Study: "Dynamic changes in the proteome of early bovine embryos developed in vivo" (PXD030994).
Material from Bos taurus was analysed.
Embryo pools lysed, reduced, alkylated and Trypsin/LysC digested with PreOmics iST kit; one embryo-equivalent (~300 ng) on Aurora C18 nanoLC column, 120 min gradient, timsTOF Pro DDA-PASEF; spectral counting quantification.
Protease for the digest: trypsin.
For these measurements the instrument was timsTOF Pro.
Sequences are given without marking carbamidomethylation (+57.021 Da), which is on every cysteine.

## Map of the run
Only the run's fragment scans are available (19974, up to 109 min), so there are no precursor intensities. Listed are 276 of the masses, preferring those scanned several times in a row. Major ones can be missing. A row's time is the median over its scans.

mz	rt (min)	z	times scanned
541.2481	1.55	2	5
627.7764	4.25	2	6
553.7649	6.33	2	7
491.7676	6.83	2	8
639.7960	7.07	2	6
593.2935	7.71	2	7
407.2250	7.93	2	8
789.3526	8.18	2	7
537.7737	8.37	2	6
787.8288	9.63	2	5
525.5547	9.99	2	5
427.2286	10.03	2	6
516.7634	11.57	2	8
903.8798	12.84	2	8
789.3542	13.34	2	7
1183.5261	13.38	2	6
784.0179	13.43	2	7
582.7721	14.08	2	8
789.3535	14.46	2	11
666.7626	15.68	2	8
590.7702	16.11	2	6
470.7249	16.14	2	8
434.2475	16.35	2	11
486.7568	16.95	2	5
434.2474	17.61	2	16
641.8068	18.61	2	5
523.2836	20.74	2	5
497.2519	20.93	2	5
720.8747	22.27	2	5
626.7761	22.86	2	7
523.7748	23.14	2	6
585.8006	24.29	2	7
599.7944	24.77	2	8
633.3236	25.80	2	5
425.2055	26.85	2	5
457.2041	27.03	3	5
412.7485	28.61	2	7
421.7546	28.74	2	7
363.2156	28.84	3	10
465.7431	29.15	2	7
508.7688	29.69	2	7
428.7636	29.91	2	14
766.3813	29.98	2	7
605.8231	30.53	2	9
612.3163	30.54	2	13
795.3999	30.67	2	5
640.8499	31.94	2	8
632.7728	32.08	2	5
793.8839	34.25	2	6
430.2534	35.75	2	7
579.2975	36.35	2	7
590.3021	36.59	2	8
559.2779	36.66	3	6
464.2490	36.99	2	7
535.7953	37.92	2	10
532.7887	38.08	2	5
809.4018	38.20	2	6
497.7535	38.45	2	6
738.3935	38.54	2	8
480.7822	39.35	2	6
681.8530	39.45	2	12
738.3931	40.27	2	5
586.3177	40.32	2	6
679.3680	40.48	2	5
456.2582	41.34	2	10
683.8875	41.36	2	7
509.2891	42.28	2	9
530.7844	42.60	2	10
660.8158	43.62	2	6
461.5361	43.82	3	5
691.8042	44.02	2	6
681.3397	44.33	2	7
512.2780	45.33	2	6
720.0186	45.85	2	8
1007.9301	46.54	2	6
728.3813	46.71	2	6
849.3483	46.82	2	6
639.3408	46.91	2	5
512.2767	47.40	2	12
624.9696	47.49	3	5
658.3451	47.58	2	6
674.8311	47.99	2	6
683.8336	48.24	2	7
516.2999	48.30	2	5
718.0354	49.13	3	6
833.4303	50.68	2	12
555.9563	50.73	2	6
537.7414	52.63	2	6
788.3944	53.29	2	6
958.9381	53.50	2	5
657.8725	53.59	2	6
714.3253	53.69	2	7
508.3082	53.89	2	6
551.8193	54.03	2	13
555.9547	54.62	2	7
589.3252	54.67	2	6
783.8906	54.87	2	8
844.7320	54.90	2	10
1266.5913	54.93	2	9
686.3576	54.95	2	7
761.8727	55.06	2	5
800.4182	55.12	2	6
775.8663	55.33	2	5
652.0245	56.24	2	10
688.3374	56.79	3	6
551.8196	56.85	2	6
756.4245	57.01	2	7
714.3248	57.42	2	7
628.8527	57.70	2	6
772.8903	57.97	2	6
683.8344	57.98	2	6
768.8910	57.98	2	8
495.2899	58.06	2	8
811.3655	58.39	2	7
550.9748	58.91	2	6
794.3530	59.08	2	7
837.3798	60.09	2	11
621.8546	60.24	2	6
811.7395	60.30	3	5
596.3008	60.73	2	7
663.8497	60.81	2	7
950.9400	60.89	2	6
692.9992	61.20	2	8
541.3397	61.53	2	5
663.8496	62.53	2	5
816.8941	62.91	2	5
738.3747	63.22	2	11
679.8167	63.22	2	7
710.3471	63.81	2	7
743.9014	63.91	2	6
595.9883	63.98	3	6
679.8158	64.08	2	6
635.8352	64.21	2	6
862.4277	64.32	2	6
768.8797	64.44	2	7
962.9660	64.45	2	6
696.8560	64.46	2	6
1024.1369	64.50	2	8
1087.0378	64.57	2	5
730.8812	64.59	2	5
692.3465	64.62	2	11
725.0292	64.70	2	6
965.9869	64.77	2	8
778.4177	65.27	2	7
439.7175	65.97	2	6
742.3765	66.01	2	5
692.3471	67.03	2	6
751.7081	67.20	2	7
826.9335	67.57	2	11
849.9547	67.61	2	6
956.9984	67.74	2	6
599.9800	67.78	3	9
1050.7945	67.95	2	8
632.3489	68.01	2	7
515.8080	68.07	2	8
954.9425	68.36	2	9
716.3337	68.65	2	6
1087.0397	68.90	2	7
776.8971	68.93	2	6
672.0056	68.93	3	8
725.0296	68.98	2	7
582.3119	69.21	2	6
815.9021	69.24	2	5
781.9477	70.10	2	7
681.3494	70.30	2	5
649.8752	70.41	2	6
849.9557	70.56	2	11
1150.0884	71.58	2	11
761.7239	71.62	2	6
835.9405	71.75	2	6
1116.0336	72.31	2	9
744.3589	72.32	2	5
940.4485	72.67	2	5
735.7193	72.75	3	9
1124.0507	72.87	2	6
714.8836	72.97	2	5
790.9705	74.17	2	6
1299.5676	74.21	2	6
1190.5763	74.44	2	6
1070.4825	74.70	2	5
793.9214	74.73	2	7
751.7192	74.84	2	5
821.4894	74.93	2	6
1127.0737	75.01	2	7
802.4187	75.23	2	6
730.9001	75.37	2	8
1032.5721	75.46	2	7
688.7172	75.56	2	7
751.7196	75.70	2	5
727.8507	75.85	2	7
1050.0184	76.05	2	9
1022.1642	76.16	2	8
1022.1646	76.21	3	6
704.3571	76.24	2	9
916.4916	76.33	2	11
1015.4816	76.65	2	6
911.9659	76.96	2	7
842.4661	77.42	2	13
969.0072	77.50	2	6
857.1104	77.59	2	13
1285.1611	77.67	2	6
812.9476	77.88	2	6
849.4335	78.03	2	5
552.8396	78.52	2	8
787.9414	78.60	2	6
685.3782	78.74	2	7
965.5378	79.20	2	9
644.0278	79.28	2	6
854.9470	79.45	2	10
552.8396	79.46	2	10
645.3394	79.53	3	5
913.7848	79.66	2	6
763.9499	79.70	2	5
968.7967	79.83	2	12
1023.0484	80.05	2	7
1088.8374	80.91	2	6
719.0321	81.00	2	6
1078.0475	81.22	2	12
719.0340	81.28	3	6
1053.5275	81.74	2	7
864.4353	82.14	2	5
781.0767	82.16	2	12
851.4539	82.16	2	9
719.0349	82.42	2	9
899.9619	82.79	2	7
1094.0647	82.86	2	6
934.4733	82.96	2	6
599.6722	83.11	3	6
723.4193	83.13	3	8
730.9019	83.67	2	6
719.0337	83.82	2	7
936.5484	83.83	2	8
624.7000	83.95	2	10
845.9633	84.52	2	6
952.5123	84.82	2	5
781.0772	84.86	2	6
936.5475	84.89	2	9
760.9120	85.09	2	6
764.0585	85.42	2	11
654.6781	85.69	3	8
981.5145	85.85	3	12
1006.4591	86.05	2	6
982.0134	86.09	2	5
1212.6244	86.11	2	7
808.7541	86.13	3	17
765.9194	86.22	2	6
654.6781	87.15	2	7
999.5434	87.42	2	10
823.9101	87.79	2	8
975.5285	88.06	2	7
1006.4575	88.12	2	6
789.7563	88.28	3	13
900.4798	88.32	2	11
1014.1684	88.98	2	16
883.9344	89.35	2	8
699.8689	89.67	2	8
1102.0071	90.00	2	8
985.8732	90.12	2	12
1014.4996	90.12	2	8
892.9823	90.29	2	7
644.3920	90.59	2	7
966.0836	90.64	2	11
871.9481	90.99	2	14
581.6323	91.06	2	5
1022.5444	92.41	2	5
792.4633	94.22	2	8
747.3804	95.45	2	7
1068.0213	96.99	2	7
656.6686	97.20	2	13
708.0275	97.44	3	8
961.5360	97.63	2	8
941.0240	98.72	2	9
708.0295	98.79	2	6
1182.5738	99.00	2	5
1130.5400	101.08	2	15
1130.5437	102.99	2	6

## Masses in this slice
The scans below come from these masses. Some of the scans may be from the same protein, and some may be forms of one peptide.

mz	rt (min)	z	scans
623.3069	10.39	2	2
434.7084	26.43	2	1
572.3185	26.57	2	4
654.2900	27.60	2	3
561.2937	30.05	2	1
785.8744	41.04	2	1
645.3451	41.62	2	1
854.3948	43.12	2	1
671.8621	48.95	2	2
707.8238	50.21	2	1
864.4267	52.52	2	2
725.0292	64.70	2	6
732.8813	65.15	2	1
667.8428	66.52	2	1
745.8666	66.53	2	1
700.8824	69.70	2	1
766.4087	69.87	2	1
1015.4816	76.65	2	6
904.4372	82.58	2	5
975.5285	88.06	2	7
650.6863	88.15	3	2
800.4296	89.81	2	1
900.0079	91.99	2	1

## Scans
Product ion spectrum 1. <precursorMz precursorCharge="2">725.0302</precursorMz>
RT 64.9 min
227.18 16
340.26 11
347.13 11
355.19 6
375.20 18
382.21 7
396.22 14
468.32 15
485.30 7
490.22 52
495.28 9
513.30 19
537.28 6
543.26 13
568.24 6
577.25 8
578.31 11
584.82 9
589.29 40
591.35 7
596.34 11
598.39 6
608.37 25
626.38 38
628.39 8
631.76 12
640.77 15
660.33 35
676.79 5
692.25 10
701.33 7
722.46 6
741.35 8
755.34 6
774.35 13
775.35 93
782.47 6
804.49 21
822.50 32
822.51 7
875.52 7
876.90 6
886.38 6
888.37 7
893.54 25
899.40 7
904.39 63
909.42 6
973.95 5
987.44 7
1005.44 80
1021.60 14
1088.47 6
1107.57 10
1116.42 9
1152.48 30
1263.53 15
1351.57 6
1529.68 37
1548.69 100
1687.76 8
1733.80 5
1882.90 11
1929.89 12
Sequence: unidentified

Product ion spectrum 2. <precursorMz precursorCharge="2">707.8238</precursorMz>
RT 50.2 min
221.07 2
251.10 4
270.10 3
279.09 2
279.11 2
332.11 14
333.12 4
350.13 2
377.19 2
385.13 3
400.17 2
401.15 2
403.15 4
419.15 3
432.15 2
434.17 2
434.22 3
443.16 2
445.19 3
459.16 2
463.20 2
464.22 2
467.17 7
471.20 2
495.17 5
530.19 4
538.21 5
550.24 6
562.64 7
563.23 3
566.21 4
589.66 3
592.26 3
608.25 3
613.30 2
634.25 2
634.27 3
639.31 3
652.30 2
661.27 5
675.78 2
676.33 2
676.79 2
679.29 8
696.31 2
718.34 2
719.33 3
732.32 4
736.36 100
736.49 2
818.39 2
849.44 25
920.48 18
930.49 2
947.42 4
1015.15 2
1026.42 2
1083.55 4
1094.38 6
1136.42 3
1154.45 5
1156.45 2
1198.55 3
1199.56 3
Sequence: SEDYALPSYVDR - 0.99
Source protein: Cytochrome c oxidase subunit 4 isoform 1, mitochondrial (COX4I1, P00423)
Assigned peaks: b3 = 332.11, a4 = 467.17, b4 = 495.17, a5 = 538.21, b5 = 566.21, y5 = 639.31, b6-H2O = 661.27, b6 = 679.29, y6-H2O = 718.34, y6-NH3 = 719.33, y6 = 736.36, y7 = 849.44, y8 = 920.48, b9 = 1026.42, y9 = 1083.55, y10 = 1198.55, y10 13C = 1199.56

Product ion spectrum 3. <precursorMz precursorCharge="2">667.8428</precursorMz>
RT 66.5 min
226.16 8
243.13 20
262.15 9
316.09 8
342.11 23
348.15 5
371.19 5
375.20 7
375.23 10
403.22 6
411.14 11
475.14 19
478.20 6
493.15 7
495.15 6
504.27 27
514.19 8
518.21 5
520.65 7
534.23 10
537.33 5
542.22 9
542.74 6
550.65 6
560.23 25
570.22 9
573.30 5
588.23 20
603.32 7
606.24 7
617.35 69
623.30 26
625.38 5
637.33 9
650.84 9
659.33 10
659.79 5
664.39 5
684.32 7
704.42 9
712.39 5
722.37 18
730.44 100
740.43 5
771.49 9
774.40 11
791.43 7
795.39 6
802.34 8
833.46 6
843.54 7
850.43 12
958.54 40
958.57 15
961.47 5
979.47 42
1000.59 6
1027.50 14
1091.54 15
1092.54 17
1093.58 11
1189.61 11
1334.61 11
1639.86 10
Sequence: ELLEQVAEFEK - 0.99
Source protein: Leucine zipper transcription factor-like protein 1 (LZTFL1, Q3ZBL4)
Assigned peaks: b2 = 243.13, y10(2+) = 603.32, y5 = 623.30, precursor-NH3(2+) = 659.33, b6 = 712.39, y6 = 722.37, y7 = 850.43, y8-H2O = 961.47, y8 = 979.47, y9 = 1092.54

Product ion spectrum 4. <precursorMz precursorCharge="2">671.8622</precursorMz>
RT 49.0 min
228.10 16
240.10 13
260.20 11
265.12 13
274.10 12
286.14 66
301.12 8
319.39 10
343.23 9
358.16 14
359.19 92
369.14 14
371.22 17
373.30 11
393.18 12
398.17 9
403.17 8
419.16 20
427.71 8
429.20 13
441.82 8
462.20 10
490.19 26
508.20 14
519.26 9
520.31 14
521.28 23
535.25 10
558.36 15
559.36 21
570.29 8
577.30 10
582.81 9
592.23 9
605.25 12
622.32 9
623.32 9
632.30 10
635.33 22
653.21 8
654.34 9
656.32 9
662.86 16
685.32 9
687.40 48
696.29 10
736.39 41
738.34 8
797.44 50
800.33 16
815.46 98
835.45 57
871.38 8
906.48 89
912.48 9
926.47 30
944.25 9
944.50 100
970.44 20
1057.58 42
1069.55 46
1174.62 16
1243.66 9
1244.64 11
Sequence: VADLEQENALLK - 0.99
Source protein: Unconventional myosin-Vb (MYO5B, A0A3Q1MKF2)
Assigned peaks: y2 = 260.20, b3 = 286.14, DLE internal = 358.16, ADLE internal = 429.20, y5 = 558.36, y11(2+) = 622.32, b6 = 656.32, precursor-H2O(2+) = 662.86, y6 = 687.40, y7-H2O = 797.44, y7 = 815.46, y8 = 944.50, b9 = 970.44, y9 = 1057.58, y11 = 1243.66

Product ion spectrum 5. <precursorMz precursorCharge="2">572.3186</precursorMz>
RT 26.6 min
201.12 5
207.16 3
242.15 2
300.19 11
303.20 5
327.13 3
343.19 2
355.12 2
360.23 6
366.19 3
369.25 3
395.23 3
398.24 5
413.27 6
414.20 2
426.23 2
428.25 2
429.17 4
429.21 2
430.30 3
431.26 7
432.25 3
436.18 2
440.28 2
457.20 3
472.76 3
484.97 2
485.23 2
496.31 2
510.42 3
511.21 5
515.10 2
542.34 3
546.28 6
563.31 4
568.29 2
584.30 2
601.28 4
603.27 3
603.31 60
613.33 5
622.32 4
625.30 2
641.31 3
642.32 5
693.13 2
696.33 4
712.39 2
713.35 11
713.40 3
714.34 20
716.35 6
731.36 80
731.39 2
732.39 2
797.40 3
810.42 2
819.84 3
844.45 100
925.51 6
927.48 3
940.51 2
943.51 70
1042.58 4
Sequence: TVVLQGDAGVGK - 0.99
Source protein: NLR family pyrin domain containing 8 (NLRP8, E1BL33)
Assigned peaks: b2 = 201.12, b3 = 300.19, y3 = 303.20, y4-NH3 = 343.19, y4 = 360.23, y8(2+) = 366.19, VLQG internal = 398.24, b4 = 413.27, LQGD internal = 414.20, y5 = 431.26, VVLQ internal = 440.28, y6 = 546.28, precursor-H2O(2+) = 563.31, y7 = 603.31, y8-H2O = 713.35, y8-NH3 = 714.34, y8 = 731.36, y9 = 844.45, y10-H2O = 925.51, b10 = 940.51, y10 = 943.51, y11 = 1042.58

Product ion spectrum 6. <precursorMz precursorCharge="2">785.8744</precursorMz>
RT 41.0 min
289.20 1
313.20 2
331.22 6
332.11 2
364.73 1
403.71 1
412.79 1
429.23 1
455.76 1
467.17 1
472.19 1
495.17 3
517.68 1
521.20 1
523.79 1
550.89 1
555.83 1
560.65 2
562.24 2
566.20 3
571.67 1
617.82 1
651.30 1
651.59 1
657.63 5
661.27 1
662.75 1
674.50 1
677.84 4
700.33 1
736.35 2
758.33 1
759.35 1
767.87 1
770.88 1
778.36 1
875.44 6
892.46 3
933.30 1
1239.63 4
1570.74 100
Relative to scan 2, the neutral mass is about 156.10 Da heavier. Shared peaks include that scan's b3, b4 and b5. Shifted by that mass: that scan's y6 to 892.46 (y7 here), y9 to 1239.63 (y10 here).
Sequence: SEDYALPSYVDRR - 0.99
Source protein: Cytochrome c oxidase subunit 4 isoform 1, mitochondrial (COX4I1, P00423)
Assigned peaks: y2 = 331.22, b3 = 332.11, a4 = 467.17, b4 = 495.17, b5 = 566.20, b6-H2O = 661.27, y11(2+) = 677.84, b7-H2O = 758.33, y7-NH3 = 875.44, y7 = 892.46, y10 = 1239.63, precursor = 1570.74

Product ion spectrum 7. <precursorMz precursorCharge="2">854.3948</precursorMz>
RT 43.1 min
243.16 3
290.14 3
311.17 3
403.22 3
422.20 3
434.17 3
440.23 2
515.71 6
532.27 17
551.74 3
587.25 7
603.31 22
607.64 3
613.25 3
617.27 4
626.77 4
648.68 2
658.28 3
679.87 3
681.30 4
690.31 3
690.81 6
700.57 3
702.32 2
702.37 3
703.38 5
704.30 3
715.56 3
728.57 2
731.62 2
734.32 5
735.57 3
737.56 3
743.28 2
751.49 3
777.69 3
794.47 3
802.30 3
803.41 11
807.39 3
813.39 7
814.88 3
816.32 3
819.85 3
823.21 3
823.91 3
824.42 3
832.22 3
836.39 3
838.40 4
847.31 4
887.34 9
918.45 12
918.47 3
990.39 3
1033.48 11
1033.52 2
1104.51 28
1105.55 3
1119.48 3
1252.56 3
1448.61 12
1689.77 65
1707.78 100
Sequence: QISQM[Oxidation]ADDTVAELDR - 0.99
Source protein: Ribosome-recycling factor, mitochondrial (MRRF, Q0VCQ4)
Assigned peaks: y2 = 290.14, b3-H2O = 311.17, SQM[Oxidation]A internal = 434.17, y4 = 532.27, b5-NH3 = 587.25, y5 = 603.31, y11-H2O(2+) = 617.27, b6-NH3 = 658.28, y12-H2O(2+) = 681.30, y12(2+) = 690.31, y6 = 702.37, y7 = 803.41, b8-H2O = 887.34, y8 = 918.45, y9 = 1033.48, y10 = 1104.51, y13-H2O = 1448.61, precursor = 1707.78

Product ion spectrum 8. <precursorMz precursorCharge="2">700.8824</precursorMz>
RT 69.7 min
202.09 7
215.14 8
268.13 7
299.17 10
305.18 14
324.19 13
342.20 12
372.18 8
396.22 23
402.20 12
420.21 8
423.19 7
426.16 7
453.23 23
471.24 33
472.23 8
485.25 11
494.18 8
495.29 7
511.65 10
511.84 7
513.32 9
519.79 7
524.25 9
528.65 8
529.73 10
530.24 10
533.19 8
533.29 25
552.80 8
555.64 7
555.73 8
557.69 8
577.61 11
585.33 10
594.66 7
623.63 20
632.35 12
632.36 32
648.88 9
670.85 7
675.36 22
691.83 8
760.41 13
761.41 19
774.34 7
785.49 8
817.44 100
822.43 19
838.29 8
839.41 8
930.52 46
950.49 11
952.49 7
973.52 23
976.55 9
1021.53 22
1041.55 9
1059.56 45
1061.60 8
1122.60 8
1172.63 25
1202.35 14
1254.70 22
Sequence: EVLELGQVLDTGK - 0.99
Source protein: Protein canopy homolog 4 (CNPY4, Q3SWX1)
Assigned peaks: LGQ internal = 299.17, y3 = 305.18, b3-H2O = 324.19, b3 = 342.20, y4-H2O = 402.20, y4 = 420.21, b4-H2O = 453.23, b4 = 471.24, y5 = 533.29, y6 = 632.36, y7 = 760.41, y8 = 817.44, y9 = 930.52, y10-H2O = 1041.55, y10 = 1059.56, y11 = 1172.63, y12-NH3 = 1254.70

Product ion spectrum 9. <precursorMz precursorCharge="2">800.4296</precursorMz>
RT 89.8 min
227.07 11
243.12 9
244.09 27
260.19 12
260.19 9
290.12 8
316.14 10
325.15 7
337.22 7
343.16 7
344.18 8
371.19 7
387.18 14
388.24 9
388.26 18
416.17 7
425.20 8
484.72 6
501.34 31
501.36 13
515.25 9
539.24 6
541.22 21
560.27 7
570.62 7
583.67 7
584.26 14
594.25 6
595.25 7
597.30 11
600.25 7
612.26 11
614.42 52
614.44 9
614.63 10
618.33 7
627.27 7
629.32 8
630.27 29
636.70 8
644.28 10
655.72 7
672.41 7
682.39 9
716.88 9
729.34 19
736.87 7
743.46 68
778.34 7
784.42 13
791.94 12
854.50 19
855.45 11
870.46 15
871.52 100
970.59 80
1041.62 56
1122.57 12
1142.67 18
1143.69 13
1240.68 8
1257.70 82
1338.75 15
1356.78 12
Sequence: DQVDTAVQELLQLK - 0.99
Source protein: Bifunctional glutamate/proline--tRNA ligase (EPRS1, A0AAA9TMZ2)
Assigned peaks: b2-NH3 = 227.07, b2 = 244.09, y2 = 260.19, b3-H2O = 325.15, b3 = 343.16, VDTA internal = 387.18, y3 = 388.26, y4 = 501.34, b5-H2O = 541.22, b6-H2O = 612.26, y5 = 614.42, b6 = 630.27, b7 = 729.34, y6 = 743.46, y7-NH3 = 854.50, y7 = 871.52, y8 = 970.59, y9 = 1041.62, y10 = 1142.67, y11-NH3 = 1240.68, y11 = 1257.70, y12-H2O = 1338.75, y12 = 1356.78

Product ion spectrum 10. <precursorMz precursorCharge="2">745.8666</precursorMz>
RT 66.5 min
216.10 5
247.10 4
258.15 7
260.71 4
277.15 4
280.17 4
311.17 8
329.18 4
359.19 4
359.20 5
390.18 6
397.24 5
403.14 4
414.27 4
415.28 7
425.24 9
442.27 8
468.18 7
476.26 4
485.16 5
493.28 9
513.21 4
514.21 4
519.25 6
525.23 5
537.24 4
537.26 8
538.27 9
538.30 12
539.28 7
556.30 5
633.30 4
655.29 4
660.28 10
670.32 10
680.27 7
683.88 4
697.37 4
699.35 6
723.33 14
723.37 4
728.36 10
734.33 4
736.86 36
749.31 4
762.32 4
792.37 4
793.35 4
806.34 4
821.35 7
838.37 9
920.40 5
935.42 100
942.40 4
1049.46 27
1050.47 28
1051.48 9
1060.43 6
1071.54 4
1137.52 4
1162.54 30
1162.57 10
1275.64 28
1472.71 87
Sequence: QSIINPDWNFEK - 0.99
Source protein: Vesicle-fusing ATPase (NSF, A0A3Q1MR04)
Assigned peaks: b2 = 216.10, y2-H2O = 258.15, b3-H2O = 311.17, b3 = 329.18, a4 = 414.27, b4-NH3 = 425.24, b4 = 442.27, NPDW internal = 513.21, y4-H2O = 519.25, y8(2+) = 525.23, y4 = 537.26, b5-H2O = 538.30, b5-NH3 = 539.28, b5 = 556.30, PDWNF internal = 660.28, y5 = 723.33, precursor-H2O(2+) = 736.86, y6-NH3 = 821.35, y6 = 838.37, y7 = 935.42, y8 = 1049.46, y8 13C = 1050.47, b9-NH3 = 1051.48, y9 = 1162.54, y10 = 1275.64

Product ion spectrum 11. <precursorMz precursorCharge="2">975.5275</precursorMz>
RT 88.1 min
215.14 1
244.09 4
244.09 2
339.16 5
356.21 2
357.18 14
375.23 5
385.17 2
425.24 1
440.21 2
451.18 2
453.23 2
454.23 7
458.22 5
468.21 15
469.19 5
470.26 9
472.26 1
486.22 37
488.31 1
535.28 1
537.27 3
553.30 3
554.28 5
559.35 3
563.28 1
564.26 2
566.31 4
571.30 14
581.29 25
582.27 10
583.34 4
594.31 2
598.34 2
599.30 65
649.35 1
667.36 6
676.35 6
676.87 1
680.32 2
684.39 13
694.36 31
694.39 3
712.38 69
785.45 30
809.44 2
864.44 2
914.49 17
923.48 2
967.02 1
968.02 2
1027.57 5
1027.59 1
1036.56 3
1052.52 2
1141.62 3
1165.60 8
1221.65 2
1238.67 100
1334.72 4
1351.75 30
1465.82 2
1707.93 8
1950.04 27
Sequence: ELNEILPNLEPEALSLR - 0.99
Source protein: NLR family pyrin domain containing 8 (NLRP8, E1BL33)
Assigned peaks: b3-H2O = 339.16, EIL internal = 356.21, b3 = 357.18, y3 = 375.23, PNLE internal = 454.23, a4 = 458.22, b4-H2O = 468.21, b4-NH3 = 469.19, LNEI internal = 470.26, b4 = 486.22, y5 = 559.35, a5 = 571.30, b5-H2O = 581.29, b5-NH3 = 582.27, b5 = 599.30, PNLEPE internal = 680.32, a6 = 684.39, b6 = 712.38, y7 = 785.45, b7 = 809.44, y8 = 914.49, b8 = 923.48, precursor-NH3(2+) = 967.02, y9 = 1027.57, b9 = 1036.56, y10 = 1141.62, b10 = 1165.60, y11-NH3 = 1221.65, y11 = 1238.67, y12-NH3 = 1334.72, y12 = 1351.75, y15 = 1707.93, precursor = 1950.04

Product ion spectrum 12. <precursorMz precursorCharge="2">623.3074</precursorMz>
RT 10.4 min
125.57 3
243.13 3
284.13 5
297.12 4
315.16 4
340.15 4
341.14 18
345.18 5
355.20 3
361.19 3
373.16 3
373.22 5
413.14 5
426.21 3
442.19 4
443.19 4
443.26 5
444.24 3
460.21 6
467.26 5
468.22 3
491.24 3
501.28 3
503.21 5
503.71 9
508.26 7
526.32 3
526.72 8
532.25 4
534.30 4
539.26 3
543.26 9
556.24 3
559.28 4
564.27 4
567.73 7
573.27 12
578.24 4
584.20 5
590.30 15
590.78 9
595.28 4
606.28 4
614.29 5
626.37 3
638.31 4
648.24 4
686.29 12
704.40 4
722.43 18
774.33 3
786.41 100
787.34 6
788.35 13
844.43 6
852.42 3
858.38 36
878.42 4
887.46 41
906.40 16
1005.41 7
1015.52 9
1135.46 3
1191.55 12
Sequence: ETQTPVM[Oxidation]AQPK - 0.99
Source protein: Cytoplasmic dynein 1 intermediate chain 2 (DYNC1I2, Q0III3)
Assigned peaks: b3-H2O = 341.14, y6(2+) = 345.18, y3-NH3 = 355.20, b4-H2O = 442.19, y4 = 443.26, y8(2+) = 444.24, b4 = 460.21, PVM[Oxidation]AQ internal = 543.26, y5-NH3 = 573.27, y5 = 590.30, b6-H2O = 638.31, y7 = 786.41, y8 = 887.46, y9 = 1015.52
Another precursor seems to contribute: IEM[Oxidation]ATM[Oxidation]GGYSR/2 at m/z 624.27, with b2 = 243.13, y5 = 539.26, y6 = 686.29, y7 = 787.34, y8 = 858.38, y9 = 1005.41

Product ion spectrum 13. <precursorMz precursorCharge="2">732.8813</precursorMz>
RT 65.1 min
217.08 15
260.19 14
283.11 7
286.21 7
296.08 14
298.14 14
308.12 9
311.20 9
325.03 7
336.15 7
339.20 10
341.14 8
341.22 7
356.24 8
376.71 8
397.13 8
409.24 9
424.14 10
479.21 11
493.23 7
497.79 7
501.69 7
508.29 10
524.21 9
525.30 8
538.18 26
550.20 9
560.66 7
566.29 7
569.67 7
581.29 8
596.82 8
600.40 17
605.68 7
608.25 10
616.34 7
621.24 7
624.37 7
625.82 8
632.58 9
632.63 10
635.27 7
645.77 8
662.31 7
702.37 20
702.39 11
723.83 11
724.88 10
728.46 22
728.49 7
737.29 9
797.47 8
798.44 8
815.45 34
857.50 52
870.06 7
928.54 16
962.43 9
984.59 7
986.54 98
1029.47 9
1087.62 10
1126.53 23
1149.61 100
Sequence: DTVYEEQINILK - 0.99
Source protein: Unconventional myosin-Vb (MYO5B, A0A3Q1MKF2)
Assigned peaks: b2 = 217.08, y2 = 260.19, b3-H2O = 298.14, INI internal = 341.22, b4 = 479.21, y5 = 600.40, b5 = 608.25, y6 = 728.46, b6 = 737.29, y7 = 857.50, y8 = 986.54, y9 = 1149.61

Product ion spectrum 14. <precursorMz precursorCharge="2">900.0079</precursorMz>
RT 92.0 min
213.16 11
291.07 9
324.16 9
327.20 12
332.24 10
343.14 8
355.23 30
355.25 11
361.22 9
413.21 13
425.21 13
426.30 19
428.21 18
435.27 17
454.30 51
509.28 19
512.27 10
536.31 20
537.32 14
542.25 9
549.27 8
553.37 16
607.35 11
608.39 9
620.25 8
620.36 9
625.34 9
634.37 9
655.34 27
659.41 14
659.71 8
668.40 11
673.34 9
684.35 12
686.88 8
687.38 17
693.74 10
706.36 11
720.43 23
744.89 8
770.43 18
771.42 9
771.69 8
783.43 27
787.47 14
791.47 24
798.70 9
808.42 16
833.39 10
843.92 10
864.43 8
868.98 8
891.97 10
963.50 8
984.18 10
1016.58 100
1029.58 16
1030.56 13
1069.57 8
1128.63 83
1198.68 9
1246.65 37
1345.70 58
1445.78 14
Sequence: LLQVVDDPQALATFLR - 0.99
Source protein: Glutamate-rich WD repeat-containing protein 1 (GRWD1, Q1JQD2)
Assigned peaks: QVV internal = 327.20, b3 = 355.23, a4 = 426.30, y3 = 435.27, b4 = 454.30, y4 = 536.31, b5 = 553.37, y5 = 607.35, b6 = 668.40, y6 = 720.43, b7 = 783.43, y7 = 791.47, y9 = 1016.58, y11 = 1246.65, y12 = 1345.70

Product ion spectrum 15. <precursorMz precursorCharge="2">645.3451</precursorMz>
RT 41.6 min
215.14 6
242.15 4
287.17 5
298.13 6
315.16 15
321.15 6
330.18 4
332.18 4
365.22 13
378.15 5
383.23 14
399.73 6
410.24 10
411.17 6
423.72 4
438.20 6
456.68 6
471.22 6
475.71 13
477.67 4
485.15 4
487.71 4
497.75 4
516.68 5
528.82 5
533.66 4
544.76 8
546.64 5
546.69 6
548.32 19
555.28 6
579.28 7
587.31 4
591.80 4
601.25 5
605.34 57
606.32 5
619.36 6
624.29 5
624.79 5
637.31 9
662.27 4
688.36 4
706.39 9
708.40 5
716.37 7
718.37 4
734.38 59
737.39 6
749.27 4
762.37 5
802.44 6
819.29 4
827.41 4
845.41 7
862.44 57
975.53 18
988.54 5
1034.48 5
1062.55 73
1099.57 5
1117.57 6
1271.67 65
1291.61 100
Sequence: QVSIQEGPLYR - 0.99
Source protein: Immunoglobulin superfamily member 3 (IGSF3, F1MJ00)
Assigned peaks: IQ internal = 242.15, a3 = 287.17, b3 = 315.16, y2-NH3 = 321.15, b4-H2O = 410.24, y4 = 548.32, y5 = 605.34, y6-H2O = 716.37, y6 = 734.38, y7-NH3 = 845.41, y7 = 862.44, y8 = 975.53, y9 = 1062.55

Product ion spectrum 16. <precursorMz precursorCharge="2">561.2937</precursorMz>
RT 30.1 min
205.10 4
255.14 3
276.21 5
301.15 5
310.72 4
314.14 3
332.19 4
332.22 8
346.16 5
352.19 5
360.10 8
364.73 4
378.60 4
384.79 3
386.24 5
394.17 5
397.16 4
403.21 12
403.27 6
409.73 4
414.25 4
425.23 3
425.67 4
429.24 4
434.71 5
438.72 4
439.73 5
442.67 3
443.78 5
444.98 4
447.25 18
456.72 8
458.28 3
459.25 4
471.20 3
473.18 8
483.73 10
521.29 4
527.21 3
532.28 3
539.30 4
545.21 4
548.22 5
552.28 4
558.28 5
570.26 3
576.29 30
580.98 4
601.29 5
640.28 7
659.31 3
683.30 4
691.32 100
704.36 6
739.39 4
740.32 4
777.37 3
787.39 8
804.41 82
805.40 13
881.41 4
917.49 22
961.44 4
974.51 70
Sequence: GLFLDENSVK - 0.65 / GFLLDENSVK - 0.25
The peaks leave doubt about the order of one residue pair.
Source protein: Fraser extracellular matrix complex subunit 1 (FRAS1, F1N740), if the peptide is right
Assigned peaks (first sequence): y6(2+) = 346.16, y4-H2O = 429.24, y4 = 447.25, precursor-H2O(2+) = 552.28, y5-H2O = 558.28, y5 = 576.29, y6 = 691.32, y7 = 804.41

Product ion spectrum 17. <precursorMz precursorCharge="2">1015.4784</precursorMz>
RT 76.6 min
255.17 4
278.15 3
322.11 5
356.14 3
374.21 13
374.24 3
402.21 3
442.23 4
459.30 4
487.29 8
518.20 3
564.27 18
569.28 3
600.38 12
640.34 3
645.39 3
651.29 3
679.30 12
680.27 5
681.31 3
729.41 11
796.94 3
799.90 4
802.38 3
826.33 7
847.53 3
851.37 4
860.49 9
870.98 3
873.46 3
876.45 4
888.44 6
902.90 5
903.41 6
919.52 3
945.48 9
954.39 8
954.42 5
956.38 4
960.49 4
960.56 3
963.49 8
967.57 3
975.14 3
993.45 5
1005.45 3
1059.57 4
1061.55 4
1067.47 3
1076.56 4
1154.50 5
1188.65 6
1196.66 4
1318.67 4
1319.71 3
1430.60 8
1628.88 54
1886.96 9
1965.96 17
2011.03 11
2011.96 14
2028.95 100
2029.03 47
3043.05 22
Sequence: LLMLIEM[Dioxidation]SLQM[Oxidation]DPEYR - 0.30 / LLM[Dioxidation]LIEMSLQM[Oxidation]DPEYR - 0.10
Localization is not certain.
Source protein: Vesicle-fusing ATPase (NSF, A0A3Q1MR04), if the peptide is right
Assigned peaks (first sequence): y4 = 564.27, y5 = 679.30, y6 = 826.33, b7 = 876.45, b8-H2O = 945.48, y7 = 954.39, b8 = 963.49, y8 = 1067.47, b9 = 1076.56, y9 = 1154.50

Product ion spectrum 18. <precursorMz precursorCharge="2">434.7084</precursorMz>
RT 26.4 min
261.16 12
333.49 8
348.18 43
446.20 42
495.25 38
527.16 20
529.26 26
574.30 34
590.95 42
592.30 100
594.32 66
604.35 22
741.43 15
Sequence: FEPFSNK - 0.90
Source protein: Calreticulin (CALR, P52193)
Assigned peaks: y2 = 261.16, y3 = 348.18, y4 = 495.25, y5-H2O = 574.30, y5 = 592.30

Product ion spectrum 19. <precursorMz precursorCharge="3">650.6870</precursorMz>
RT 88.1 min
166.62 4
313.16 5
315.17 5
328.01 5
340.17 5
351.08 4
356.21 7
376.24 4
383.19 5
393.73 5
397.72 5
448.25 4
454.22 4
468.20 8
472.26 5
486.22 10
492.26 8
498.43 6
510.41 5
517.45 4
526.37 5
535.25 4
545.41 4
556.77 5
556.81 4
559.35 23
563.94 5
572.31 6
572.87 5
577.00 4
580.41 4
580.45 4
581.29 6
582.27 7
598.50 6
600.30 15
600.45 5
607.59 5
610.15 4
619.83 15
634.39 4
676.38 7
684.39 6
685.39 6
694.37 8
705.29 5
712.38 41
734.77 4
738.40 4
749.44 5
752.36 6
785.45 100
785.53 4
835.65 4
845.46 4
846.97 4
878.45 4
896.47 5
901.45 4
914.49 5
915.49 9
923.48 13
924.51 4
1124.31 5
Same neutral mass as scan 11, in a different charge state and at about the same time. The peaks in common include that scan's b4, b6, b8, y5, y7 and y8.
Sequence: ELNEILPNLEPEALSLR - 0.90
Source protein: NLR family pyrin domain containing 8 (NLRP8, E1BL33)
Assigned peaks: EIL internal = 356.21, PNLE internal = 454.22, b4-H2O = 468.20, b4 = 486.22, y5 = 559.35, b5-H2O = 581.29, b5-NH3 = 582.27, y11(2+) = 619.83, y12(2+) = 676.38, a6 = 684.39, b6-H2O = 694.37, b6 = 712.38, y7 = 785.45, y15-H2O(2+) = 845.46, y8-H2O = 896.47, y8 = 914.49, b8 = 923.48

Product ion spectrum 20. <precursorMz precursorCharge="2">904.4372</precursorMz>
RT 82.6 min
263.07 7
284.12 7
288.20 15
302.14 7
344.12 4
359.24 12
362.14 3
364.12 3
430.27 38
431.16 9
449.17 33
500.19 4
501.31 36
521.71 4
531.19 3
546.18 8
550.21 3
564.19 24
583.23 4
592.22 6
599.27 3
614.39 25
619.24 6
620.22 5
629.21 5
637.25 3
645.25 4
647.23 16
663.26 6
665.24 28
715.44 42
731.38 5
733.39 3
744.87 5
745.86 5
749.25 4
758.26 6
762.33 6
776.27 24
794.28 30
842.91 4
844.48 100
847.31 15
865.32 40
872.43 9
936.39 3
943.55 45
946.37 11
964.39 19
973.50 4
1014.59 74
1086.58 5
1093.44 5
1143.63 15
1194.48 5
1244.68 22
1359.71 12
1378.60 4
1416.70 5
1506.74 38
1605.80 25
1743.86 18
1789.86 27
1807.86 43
Sequence: DSVM[Oxidation]DTEAVETLAAALR - 0.99
Source protein: NLR family pyrin domain containing 8 (NLRP8, E1BL33)
Assigned peaks: M[Oxidation]D internal = 263.07, b3-H2O = 284.12, y2 = 288.20, y3 = 359.24, VM[Oxidation]D internal = 362.14, M[Oxidation]DT internal = 364.12, y4 = 430.27, b4-H2O = 431.16, b4 = 449.17, b5-CH4SO = 500.19, y5 = 501.31, b5-H2O = 546.18, b5 = 564.19, y6 = 614.39, a6 = 637.25, b6-H2O = 647.23, b6 = 665.24, y7 = 715.44, y14-H2O(2+) = 744.87, b7-H2O = 776.27, b7 = 794.28, y8 = 844.48, b8-H2O = 847.31, b8 = 865.32, precursor-CH4SO(2+) = 872.43, a9 = 936.39, y9 = 943.55, b9-H2O = 946.37, b9 = 964.39, y10 = 1014.59, b10 = 1093.44, y11 = 1143.63, b11 = 1194.48, y12 = 1244.68, y13 = 1359.71, b13 = 1378.60, y14 = 1506.74, y15 = 1605.80, precursor = 1807.86

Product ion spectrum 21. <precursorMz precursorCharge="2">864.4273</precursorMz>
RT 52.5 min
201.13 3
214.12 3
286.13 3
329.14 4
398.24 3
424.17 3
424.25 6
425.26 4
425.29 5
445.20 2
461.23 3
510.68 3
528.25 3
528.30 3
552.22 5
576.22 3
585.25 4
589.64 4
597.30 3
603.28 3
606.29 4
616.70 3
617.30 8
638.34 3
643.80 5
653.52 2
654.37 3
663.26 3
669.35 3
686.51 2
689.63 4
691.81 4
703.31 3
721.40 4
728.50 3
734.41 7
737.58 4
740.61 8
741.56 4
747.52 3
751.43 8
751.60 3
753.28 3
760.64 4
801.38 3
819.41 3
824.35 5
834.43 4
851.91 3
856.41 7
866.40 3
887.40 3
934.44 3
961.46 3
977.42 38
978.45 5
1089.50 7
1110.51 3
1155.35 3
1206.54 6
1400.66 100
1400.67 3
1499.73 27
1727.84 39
Sequence: EVVPVNIPEAQEEM[Oxidation]K - 0.90
Source protein: Bifunctional glutamate/proline--tRNA ligase (EPRS1, A0AAA9TMZ2)
Assigned peaks: a2 = 201.13, EAQ internal = 329.14, y4 = 552.22, b6 = 638.34, y11-NH3(2+) = 643.80, y5-NH3 = 663.26, b7-NH3 = 734.41, b7 = 751.43, y8 = 977.42, y12 = 1400.67, y13 = 1499.73, precursor = 1727.84

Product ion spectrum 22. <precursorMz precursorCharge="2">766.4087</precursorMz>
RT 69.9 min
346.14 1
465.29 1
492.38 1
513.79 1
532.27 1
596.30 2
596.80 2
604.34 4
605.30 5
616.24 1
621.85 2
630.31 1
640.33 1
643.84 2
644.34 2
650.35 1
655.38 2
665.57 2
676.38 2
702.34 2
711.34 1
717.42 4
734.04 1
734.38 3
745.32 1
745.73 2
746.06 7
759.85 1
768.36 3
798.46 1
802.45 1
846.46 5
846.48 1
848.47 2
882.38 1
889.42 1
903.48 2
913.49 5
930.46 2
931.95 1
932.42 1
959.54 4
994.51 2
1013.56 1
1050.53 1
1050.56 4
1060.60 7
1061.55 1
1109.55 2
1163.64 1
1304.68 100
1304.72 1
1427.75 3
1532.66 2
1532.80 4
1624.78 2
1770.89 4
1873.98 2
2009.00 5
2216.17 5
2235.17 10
Sequence: NIPM[Oxidation]TLELLQSTR - 0.99
Source protein: Transcription elongation factor A protein 1 (TCEA1, Q29RL9)
Assigned peaks: y5 = 604.34, y11-H2O(2+) = 643.84, y11-H2O(2+) 13C = 644.34, y6 = 717.42, y7 = 846.46, y8 = 959.54, y9 = 1060.60, y11 = 1304.68

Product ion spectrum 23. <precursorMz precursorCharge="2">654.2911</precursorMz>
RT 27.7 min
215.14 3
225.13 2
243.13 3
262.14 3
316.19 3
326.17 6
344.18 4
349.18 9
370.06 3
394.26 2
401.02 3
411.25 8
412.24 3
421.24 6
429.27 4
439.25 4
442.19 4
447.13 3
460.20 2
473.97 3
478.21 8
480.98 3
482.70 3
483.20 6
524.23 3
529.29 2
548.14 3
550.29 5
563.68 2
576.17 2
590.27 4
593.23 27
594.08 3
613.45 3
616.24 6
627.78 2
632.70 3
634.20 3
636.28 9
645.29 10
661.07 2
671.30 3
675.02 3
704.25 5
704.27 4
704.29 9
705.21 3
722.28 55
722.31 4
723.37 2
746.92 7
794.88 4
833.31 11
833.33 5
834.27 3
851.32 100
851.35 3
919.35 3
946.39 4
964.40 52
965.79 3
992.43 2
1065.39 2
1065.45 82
Sequence: ELTLEEDESDK - 0.99
Source protein: NLR family pyrin domain containing 8 (NLRP8, E1BL33)
Assigned peaks: a2 = 215.14, b2-H2O = 225.13, b2 = 243.13, y2 = 262.14, a3 = 316.19, b3-H2O = 326.17, b3 = 344.18, y3 = 349.18, b4-H2O = 439.25, DESD internal = 447.13, y4-H2O = 460.20, y4 = 478.21, y8(2+) = 482.70, y9-H2O(2+) = 524.23, y5 = 593.23, precursor-H2O(2+) = 645.29, y6-H2O = 704.27, y6 = 722.28, y7-H2O = 833.31, y7 = 851.32, y8-H2O = 946.39, y8 = 964.40, y9 = 1065.45

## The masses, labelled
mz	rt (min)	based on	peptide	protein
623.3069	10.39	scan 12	ETQTPVM[Oxidation]AQPK	DYNC1I2
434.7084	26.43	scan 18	FEPFSNK	CALR
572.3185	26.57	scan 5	TVVLQGDAGVGK	NLRP8
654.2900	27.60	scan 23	ELTLEEDESDK	NLRP8
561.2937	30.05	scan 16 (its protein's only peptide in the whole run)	GLFLDENSVK (uncertain)	FRAS1, if the peptide is right (rests on one peptide)
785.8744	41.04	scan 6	SEDYALPSYVDRR	COX4I1
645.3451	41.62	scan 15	QVSIQEGPLYR	IGSF3
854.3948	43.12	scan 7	QISQM[Oxidation]ADDTVAELDR	MRRF
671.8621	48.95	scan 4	VADLEQENALLK	MYO5B
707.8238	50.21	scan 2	SEDYALPSYVDR	COX4I1
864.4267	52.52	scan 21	EVVPVNIPEAQEEM[Oxidation]K	EPRS1
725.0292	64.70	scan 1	not assigned	-
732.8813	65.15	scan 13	DTVYEEQINILK	MYO5B
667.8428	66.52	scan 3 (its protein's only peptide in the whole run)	ELLEQVAEFEK	LZTFL1 (rests on one peptide)
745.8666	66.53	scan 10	QSIINPDWNFEK	NSF
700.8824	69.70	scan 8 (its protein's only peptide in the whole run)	EVLELGQVLDTGK	CNPY4 (rests on one peptide)
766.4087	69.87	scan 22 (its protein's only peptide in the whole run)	NIPM[Oxidation]TLELLQSTR	TCEA1 (rests on one peptide)
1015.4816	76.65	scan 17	LLMLIEM[Dioxidation]SLQM[Oxidation]DPEYR (only a guess)	NSF, if the peptide is right
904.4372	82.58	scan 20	DSVM[Oxidation]DTEAVETLAAALR	NLRP8
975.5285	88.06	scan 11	ELNEILPNLEPEALSLR	NLRP8
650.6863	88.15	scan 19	ELNEILPNLEPEALSLR	NLRP8
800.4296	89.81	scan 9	DQVDTAVQELLQLK	EPRS1
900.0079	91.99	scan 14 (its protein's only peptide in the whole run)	LLQVVDDPQALATFLR	GRWD1 (rests on one peptide)

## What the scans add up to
- Scans 2 and 6: 2 peptides of Cytochrome c oxidase subunit 4 isoform 1, mitochondrial (COX4I1, P00423). These scans cover residues 30-42 of its 169 residues.
- Scans 4 and 13: 2 peptides of Unconventional myosin-Vb (MYO5B, A0A3Q1MKF2). These scans cover residues 570-581 and 1013-1024 of its 1846 residues.
- Scans 5, 11, 19, 20 and 23: 4 peptides of NLR family pyrin domain containing 8 (NLRP8, E1BL33). These scans cover residues 122-138, 141-151, 207-218 and 714-730 of its 1061 residues.
- Scans 9 and 21: 2 peptides of Bifunctional glutamate/proline--tRNA ligase (EPRS1, A0AAA9TMZ2). These scans cover residues 521-535 and 932-945 of its 1518 residues.